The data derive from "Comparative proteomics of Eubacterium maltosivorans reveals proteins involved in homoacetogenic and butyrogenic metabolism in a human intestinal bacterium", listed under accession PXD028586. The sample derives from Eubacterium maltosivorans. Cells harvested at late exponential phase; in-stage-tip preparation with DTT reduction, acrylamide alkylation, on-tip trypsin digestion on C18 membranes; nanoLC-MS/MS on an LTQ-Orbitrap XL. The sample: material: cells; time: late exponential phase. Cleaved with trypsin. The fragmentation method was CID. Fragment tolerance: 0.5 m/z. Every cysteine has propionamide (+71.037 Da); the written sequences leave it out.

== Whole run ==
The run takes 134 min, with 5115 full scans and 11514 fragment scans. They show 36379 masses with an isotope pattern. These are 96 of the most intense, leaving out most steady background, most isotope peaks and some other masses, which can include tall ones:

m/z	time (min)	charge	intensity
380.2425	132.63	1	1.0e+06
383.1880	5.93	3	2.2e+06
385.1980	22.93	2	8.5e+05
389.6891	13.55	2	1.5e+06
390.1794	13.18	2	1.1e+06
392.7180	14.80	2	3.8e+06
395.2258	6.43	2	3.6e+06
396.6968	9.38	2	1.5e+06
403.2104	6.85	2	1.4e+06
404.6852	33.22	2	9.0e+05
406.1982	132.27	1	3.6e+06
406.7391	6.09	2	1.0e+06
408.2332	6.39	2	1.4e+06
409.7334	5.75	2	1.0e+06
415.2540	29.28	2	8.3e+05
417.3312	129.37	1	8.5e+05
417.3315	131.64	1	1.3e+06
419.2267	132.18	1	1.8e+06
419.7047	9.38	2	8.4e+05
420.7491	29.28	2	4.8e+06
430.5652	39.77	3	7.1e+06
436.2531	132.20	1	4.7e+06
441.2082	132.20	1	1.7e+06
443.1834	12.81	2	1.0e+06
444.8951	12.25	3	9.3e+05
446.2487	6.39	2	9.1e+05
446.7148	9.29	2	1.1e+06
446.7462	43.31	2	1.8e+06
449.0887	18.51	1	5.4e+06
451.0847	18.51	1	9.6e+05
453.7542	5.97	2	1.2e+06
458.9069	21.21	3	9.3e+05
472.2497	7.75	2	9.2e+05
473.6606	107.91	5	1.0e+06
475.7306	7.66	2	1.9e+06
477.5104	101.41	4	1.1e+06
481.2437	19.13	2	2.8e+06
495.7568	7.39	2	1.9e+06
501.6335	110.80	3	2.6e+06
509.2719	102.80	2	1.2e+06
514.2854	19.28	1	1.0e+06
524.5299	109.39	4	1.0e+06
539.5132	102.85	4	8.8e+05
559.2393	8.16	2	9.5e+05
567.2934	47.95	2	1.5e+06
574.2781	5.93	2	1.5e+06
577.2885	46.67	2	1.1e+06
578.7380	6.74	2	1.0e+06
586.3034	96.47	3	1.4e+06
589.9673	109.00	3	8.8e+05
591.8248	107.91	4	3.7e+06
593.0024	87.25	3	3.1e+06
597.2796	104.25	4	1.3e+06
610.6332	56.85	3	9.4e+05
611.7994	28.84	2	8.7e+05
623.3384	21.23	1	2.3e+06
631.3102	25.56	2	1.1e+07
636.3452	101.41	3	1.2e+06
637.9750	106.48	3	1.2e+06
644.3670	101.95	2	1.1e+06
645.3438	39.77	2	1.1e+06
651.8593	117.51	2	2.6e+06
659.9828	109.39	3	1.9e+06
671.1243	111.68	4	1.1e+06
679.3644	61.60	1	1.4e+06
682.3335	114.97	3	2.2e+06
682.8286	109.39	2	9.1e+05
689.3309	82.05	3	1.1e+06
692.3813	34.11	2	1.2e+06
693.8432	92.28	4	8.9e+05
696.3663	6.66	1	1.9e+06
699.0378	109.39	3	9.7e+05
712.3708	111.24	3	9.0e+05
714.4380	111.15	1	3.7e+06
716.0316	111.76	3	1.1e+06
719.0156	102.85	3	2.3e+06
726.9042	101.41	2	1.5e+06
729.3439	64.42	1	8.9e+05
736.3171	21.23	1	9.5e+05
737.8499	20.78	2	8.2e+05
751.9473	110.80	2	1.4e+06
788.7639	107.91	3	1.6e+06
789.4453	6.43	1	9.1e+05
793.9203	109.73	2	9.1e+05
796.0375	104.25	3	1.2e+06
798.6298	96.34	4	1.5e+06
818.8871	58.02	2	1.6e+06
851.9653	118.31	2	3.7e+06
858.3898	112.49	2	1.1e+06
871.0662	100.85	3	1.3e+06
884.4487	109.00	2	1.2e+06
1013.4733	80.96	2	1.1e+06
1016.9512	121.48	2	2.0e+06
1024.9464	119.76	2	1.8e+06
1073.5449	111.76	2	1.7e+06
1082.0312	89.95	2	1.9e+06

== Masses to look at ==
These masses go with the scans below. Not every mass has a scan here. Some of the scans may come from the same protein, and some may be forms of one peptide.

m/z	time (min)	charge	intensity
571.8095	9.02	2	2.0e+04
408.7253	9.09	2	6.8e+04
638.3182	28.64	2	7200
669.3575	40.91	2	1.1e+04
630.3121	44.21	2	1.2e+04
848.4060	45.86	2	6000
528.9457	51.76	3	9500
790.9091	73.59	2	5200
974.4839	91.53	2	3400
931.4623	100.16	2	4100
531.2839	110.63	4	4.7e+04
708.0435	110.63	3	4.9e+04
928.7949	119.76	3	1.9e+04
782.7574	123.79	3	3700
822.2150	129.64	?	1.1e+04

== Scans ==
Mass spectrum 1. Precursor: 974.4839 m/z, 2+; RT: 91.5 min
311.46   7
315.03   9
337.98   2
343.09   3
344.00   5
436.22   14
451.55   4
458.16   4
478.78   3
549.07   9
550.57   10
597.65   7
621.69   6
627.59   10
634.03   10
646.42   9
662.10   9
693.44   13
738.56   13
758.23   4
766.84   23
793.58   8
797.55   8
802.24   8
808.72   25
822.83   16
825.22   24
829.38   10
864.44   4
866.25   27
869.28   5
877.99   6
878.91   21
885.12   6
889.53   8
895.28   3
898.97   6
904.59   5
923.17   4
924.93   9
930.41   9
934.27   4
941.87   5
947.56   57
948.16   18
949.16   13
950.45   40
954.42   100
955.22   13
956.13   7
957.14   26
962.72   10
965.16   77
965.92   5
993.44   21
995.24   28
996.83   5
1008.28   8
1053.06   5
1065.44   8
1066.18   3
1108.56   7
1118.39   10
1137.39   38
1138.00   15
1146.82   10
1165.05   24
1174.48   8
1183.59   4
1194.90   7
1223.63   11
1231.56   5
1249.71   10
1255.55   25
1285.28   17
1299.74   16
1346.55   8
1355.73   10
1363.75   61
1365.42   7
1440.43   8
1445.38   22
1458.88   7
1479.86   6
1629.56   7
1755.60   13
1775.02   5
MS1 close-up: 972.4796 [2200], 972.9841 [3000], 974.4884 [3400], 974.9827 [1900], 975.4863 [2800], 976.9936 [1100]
Identified fragments:
451.55	y3
693.44	y6
1137.39	y10
634.03	y11(2+)
1363.75	y12
889.53	y16(2+)
924.93	y17(2+)
1255.55	b12
1249.71	y11-17
1346.55	y12-17
793.58	b8-18
864.44	b9-18
1108.56	b11-18
1479.86	b15-18
1355.73	a13
965.16	p-18(2+)
Top hit: VAQQGTPEALMEQGGLYR, almost certain

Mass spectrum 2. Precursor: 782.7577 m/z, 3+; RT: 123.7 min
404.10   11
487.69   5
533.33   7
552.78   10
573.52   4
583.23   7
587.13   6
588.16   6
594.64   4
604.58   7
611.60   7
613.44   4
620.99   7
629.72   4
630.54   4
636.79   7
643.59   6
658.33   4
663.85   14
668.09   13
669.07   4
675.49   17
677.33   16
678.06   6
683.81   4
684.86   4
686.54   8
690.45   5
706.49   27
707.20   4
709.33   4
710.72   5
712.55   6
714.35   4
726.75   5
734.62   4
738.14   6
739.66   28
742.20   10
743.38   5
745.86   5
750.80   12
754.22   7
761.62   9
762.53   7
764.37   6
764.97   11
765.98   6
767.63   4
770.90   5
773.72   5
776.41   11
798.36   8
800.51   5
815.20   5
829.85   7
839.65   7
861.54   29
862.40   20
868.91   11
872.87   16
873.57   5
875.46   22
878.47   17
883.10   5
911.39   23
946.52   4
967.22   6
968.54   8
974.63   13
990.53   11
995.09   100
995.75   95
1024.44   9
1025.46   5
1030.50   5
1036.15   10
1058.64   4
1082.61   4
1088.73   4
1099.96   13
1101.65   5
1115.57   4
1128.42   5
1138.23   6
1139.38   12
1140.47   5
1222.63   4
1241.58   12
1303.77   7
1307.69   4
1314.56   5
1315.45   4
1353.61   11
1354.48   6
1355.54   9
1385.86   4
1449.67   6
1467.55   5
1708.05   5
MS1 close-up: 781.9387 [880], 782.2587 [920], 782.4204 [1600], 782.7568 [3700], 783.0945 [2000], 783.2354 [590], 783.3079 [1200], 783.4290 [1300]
Identified fragments:
404.10	y3
533.33	y4
604.58	y5
675.49	y6
861.54	y8
974.63	y9
1303.77	y12
872.87	y16(2+)
995.09	y18(2+)
663.85	y18(3+)
706.49	y19(3+)
739.66	y20(3+)
686.54	b12(2+)
1036.15	b19(2+)
1099.96	y20-18(2+) or b20(2+)
862.40	y8 isotope
Top hit: EVKPFSQIIDTLLGEAAEEKK at M+1, almost certain

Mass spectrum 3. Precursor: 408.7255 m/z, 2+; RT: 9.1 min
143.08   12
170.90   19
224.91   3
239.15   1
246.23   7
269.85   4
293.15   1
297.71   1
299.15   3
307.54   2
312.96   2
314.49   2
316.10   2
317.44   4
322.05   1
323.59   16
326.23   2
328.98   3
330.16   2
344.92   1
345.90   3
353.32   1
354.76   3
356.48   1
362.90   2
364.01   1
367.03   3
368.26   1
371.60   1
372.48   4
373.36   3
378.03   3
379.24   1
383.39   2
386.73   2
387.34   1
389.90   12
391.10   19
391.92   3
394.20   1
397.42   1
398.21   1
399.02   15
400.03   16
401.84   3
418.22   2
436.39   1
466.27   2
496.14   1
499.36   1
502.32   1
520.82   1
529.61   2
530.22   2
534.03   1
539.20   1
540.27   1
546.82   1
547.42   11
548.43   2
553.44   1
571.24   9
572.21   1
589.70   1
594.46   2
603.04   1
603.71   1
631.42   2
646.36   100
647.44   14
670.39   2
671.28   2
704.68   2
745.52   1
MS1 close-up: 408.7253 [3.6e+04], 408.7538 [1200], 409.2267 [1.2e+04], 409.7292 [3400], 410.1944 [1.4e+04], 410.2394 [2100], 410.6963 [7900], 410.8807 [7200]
Identified fragments:
246.23	y2
418.22	y4
547.42	y5
646.36	y6
323.59	y6(2+)
170.90	b2
399.02	b4
571.24	b6
143.08	a2
400.03	p-18(2+)
548.43	y5 isotope
572.21	b6 isotope
647.44	y6 isotope
Top hit: AVVEGDVK, almost certain

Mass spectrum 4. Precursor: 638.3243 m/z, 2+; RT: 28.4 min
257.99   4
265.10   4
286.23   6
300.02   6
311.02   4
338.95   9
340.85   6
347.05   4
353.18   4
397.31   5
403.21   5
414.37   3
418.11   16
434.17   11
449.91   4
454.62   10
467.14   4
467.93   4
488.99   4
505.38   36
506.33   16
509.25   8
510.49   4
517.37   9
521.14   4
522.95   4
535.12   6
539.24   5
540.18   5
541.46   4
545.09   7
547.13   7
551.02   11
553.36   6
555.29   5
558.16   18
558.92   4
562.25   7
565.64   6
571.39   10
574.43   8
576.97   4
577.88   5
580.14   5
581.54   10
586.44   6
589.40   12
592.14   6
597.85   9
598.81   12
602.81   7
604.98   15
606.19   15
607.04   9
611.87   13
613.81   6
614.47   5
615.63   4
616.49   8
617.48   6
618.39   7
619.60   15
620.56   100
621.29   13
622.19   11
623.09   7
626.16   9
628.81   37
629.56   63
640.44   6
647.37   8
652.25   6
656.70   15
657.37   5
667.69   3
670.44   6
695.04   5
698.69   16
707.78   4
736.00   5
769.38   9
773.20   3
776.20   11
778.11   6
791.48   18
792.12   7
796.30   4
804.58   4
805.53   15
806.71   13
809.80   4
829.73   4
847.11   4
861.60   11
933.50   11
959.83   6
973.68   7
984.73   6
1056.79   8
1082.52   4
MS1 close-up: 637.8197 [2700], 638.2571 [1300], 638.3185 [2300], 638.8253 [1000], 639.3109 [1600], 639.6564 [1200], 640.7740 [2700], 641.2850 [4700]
Identified fragments:
418.11	y4
505.38	y5
618.39	y6
804.58	y8
861.60	y9
581.54	y12(2+)
414.37	b4
558.16	b6
657.37	b7
397.31	b4-17
540.18	b6-18
1082.52	b12-18
628.81	p-18(2+)
506.33	y5 isotope
Top hit: IGENGSVLSGGER at M+1, almost certain

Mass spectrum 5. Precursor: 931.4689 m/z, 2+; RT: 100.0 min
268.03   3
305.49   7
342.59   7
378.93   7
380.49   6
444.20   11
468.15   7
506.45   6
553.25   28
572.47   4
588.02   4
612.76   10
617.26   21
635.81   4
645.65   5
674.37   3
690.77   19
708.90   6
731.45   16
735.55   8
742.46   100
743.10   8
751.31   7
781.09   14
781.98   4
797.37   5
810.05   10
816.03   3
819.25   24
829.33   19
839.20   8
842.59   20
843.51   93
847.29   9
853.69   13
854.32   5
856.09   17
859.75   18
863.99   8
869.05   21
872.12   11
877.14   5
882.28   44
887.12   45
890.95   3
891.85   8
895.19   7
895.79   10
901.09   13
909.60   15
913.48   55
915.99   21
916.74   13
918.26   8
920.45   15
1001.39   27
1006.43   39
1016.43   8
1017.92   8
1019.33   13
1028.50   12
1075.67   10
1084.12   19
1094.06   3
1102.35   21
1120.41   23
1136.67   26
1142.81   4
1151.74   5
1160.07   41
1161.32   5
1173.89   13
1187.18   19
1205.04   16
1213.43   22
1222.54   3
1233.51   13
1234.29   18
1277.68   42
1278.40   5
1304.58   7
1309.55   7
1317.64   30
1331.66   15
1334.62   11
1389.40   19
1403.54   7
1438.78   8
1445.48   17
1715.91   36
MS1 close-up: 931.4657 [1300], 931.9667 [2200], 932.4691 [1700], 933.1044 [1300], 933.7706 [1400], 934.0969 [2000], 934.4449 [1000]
Identified fragments:
742.46	y7
843.51	y8
1006.43	y9
1222.54	y11
1309.55	y12
1438.78	y13
553.25	b4
1019.33	b8
1120.41	b9
1304.58	b11
1715.91	b15
1075.67	y10-18
751.31	b6-18
1001.39	b8-18
Top hit: FLYESESYTPSANLLK, almost certain

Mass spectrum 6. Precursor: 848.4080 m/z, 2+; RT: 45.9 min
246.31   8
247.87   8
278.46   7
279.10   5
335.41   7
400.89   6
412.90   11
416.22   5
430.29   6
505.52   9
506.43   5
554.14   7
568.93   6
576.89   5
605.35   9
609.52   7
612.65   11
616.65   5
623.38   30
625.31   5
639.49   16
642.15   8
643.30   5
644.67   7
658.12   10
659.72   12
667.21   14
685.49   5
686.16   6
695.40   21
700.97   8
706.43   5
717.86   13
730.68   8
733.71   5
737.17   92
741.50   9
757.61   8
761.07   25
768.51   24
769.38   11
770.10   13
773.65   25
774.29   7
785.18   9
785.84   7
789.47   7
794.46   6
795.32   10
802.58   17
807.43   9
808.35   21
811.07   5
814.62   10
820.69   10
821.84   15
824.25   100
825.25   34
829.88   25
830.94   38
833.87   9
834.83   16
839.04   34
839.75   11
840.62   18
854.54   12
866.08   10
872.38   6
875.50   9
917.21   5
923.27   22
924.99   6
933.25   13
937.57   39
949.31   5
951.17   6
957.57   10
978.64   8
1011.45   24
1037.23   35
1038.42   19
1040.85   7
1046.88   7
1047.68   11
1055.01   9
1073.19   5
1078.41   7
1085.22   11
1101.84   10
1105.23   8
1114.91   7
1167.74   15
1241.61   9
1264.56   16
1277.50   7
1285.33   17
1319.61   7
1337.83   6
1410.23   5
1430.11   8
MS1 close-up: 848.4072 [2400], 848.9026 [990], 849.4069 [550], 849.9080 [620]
Identified fragments:
247.87	y2
623.38	y5
737.17	y6
824.25	y7
412.90	y7(2+)
937.57	y8
658.12	b6
872.38	b8
1285.33	b12
1277.50	y11-18
839.04	p-18(2+)
825.25	y7 isotope
Top hit: VSVDEQTISNPDYTK, almost certain

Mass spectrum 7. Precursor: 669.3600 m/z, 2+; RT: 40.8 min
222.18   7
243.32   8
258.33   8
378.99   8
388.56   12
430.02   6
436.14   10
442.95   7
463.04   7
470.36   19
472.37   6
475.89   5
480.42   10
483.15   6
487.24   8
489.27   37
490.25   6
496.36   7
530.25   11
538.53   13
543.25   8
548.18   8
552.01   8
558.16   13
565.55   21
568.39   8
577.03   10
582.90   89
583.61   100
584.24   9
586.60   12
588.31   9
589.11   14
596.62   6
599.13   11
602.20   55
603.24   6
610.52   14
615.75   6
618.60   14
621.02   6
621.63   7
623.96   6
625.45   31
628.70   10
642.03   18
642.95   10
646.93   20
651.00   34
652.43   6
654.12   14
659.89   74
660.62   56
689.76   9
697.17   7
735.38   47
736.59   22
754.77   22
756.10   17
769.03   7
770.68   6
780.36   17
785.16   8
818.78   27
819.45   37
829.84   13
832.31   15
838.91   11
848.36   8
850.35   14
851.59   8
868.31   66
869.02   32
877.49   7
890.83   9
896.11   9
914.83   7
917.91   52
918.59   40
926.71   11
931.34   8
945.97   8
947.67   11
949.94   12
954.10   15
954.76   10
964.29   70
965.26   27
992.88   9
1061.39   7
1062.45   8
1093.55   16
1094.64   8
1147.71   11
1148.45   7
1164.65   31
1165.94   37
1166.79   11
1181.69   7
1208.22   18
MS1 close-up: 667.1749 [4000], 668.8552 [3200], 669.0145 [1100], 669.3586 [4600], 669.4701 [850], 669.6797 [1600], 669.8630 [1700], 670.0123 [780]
Identified fragments: none
Top hit: unknown

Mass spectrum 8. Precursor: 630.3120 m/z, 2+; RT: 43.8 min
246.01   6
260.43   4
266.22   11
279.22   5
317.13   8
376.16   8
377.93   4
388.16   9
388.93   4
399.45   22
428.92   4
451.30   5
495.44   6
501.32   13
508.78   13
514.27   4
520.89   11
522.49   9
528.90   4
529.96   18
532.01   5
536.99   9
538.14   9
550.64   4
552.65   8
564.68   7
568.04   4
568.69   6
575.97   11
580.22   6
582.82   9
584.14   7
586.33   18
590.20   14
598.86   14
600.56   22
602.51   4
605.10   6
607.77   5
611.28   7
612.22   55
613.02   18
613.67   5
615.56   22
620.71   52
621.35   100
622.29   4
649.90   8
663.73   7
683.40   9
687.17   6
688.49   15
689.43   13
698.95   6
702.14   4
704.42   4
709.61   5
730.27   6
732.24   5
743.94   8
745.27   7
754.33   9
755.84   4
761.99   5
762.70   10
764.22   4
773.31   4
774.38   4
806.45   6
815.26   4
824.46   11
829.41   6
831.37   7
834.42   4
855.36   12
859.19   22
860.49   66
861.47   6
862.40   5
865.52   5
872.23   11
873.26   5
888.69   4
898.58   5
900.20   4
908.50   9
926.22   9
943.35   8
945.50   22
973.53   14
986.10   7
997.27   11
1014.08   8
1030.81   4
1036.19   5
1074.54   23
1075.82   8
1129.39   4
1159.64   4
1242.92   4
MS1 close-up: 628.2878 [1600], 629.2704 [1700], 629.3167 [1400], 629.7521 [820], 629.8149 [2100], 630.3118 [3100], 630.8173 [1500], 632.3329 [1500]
Identified fragments:
317.13	y3
388.16	y4
501.32	y5
973.53	y9
1074.54	y10
943.35	b9
514.27	b5-17
855.36	b8-17
621.35	p-18(2+)
Top hit: NATDEEVLAAAR, almost certain

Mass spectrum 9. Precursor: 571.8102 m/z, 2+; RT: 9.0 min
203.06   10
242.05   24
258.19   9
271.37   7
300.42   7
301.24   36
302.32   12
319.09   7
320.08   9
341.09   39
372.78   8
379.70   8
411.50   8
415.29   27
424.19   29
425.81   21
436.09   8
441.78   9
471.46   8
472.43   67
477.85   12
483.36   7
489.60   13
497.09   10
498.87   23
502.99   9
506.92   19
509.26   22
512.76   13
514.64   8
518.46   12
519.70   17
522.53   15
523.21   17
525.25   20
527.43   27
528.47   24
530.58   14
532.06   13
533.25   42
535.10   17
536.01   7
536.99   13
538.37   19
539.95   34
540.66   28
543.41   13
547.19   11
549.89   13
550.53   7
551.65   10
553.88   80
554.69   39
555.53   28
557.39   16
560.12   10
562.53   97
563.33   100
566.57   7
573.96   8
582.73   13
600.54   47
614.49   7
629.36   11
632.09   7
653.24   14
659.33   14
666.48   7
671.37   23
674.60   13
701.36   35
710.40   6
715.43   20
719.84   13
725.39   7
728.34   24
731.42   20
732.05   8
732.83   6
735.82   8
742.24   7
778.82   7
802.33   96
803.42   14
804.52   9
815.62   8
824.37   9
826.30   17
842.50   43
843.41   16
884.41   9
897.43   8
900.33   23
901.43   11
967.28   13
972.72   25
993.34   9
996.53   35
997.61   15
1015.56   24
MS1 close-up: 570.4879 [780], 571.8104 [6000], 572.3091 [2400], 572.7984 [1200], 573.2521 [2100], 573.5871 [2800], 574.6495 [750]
Identified fragments:
301.24	y3
415.29	y4
472.43	y5
600.54	y7
701.36	y8
802.33	y9
972.72	y11
522.53	y12(2+)
242.05	b3
341.09	b4
671.37	b8
728.34	b9
842.50	b10
996.53	b12
424.19	b5-18
710.40	b9-18
543.41	y6 or b6
562.53	p-18(2+)
803.42	y9 isotope
843.41	b10 isotope
997.61	b12 isotope
Top hit: VAAVTTGAGNPGK, almost certain

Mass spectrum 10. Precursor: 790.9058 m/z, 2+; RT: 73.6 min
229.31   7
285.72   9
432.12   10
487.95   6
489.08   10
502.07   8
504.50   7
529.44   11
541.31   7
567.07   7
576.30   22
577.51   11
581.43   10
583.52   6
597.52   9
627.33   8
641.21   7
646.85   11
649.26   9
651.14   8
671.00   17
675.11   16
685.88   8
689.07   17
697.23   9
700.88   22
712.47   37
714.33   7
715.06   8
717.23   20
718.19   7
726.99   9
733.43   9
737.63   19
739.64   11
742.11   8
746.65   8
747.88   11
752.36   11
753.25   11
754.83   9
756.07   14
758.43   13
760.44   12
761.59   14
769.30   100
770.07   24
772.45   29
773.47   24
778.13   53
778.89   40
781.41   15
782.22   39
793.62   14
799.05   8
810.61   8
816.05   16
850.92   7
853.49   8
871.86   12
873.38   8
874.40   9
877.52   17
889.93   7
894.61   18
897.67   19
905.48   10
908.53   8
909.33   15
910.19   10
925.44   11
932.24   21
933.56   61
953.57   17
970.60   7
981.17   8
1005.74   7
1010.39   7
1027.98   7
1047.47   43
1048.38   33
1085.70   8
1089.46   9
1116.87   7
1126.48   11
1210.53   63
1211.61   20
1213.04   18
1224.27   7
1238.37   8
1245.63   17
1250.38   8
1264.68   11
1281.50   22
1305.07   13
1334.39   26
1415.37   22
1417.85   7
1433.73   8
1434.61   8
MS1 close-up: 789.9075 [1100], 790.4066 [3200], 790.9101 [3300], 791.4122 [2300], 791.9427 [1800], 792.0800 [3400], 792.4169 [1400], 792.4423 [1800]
Identified fragments:
712.47	y7
769.30	y8
1047.47	y10
1210.53	y11
1281.50	y12
641.21	y12(2+)
1433.73	b14
541.31	y5-17
781.41	p-18(2+)
782.22	p-17(2+)
1048.38	y10 isotope
1211.61	y11 isotope
1434.61	b14 isotope
Top hit: INAAYDYGGPQLAVK at M+1, more likely than not; or IN(deam)AAYDYGGPQLAVK, less likely
The 1 Da shift has two readings: isotope or deamidation.

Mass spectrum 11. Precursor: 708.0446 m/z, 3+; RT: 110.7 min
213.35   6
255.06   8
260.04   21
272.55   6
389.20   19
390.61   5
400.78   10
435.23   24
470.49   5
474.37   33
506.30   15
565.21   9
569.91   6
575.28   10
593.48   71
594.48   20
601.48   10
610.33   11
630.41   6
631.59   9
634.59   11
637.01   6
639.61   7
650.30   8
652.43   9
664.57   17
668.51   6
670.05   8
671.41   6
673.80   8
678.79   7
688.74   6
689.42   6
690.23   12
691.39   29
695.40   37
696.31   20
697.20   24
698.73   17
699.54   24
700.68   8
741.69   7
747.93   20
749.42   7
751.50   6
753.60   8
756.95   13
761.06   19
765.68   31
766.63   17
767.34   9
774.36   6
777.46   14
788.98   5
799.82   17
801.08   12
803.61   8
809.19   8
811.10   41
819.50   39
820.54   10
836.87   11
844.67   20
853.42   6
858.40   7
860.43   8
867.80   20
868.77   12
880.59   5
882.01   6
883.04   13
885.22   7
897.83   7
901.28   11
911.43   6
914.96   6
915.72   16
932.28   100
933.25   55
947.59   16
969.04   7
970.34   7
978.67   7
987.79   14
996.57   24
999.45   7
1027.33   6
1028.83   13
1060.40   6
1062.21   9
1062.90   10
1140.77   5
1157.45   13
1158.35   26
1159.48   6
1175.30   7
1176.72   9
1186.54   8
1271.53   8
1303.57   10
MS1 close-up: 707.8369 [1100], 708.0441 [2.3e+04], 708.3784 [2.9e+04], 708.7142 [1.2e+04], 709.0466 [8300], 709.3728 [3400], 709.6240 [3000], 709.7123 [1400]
Identified fragments:
435.23	y3
506.30	y4
593.48	y5
819.50	y7
947.59	y8
811.10	y14(2+)
867.80	y15(2+)
932.28	y16(2+)
664.57	y17(3+)
260.04	b2
389.20	b3
860.43	b7
1303.57	b11
652.43	b11(2+)
765.68	b13(2+)
809.19	b14(2+)
844.67	b15(2+)
650.30	b17(3+)
689.42	y6-17
474.37	b8(2+) or y8(2+)
575.28	y5-18 or a5
594.48	y5 isotope
820.54	y7 isotope
Top hit: MQEITKESIDKILSAYPR, almost certain

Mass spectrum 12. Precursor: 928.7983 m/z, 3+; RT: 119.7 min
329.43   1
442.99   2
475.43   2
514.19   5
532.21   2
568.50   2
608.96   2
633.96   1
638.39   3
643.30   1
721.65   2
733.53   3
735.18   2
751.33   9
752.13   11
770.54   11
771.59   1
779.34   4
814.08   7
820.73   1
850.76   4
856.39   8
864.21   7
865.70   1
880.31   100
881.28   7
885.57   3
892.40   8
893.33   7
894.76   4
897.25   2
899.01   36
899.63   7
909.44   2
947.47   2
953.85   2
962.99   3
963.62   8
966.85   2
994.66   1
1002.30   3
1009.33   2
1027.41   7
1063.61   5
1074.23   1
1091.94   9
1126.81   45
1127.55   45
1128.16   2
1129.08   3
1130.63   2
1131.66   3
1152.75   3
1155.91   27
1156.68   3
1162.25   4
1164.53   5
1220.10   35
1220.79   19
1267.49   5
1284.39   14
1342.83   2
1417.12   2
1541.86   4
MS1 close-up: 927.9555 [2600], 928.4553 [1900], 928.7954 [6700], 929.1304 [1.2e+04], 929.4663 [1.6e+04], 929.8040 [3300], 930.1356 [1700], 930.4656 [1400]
Identified fragments:
1002.30	y11
1130.63	y12
1131.66	y23(2+)
638.39	b6
1164.53	b12
1541.86	b15
892.40	b17(2+)
962.99	b19(2+)
1091.94	b21(2+)
1126.81	b22(2+)
1155.91	b23(2+)
1220.10	b24(2+)
1284.39	b25(2+)
880.31	b26(3+)
514.19	y6-18
751.33	y15-18(2+)
947.47	b10-17
856.39	y26-18(3+) or b25(3+)
Top hit: SIGHQDPGATSITYLIQAAKEAGEQAGA, almost certain

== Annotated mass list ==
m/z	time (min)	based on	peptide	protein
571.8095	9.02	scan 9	VAAVTTGAGNPGK	Probable nitronate monooxygenase (A0A4V1GLJ5)
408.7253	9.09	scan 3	AVVEGDVK	Probable nitronate monooxygenase (A0A4V1GLJ5)
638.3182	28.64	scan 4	IGENGSVLSGGER at M+1	ABC transporter ATP-binding protein (A0A4P9CE98)
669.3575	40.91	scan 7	unknown	-
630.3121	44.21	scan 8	NATDEEVLAAAR	ABC transporter ATP-binding protein (A0A4P9CE98)
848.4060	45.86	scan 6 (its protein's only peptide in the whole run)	VSVDEQTISNPDYTK	ABC transporter substrate-binding protein (A0A4P9CAC2) (rests on one peptide)
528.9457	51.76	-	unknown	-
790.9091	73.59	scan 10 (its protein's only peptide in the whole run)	INAAYDYGGPQLAVK at M+1 (uncertain)	LytR family transcriptional regulator (A0A4P9CA86) (rests on one peptide)
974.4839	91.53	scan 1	VAQQGTPEALMEQGGLYR	ABC transporter ATP-binding protein (A0A4P9CE98)
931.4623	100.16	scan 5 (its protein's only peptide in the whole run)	FLYESESYTPSANLLK	LytR family transcriptional regulator (A0A4P9CA86) (rests on one peptide)
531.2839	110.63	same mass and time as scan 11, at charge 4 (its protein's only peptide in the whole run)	MQEITKESIDKILSAYPR	NAD(P)H-dependent oxidoreductase subunit E (A0A4P9C647) (rests on one peptide)
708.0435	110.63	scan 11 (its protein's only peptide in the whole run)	MQEITKESIDKILSAYPR	NAD(P)H-dependent oxidoreductase subunit E (A0A4P9C647) (rests on one peptide)
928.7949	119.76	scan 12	SIGHQDPGATSITYLIQAAKEAGEQAGA	dhaL
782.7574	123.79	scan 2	EVKPFSQIIDTLLGEAAEEKK at M+1	Probable nitronate monooxygenase (A0A4V1GLJ5)
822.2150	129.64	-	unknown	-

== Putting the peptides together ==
- Scans 1, 4 and 8: 3 peptides of ABC transporter ATP-binding protein (CPZ25_017520, A0A4P9CE98). These scans cover residues 437-448, 467-479 and 549-566 of its 580 residues.
- Scans 2, 3 and 9: 3 peptides of Probable nitronate monooxygenase (CPZ25_001340, A0A4V1GLJ5). These scans cover residues 86-98, 261-268 and 283-303 of its 318 residues.
- Scans 5 and 10: 2 peptides of LytR family transcriptional regulator (CPZ25_009780, A0A4P9CA86). These scans cover residues 190-204 and 389-404 of its 491 residues.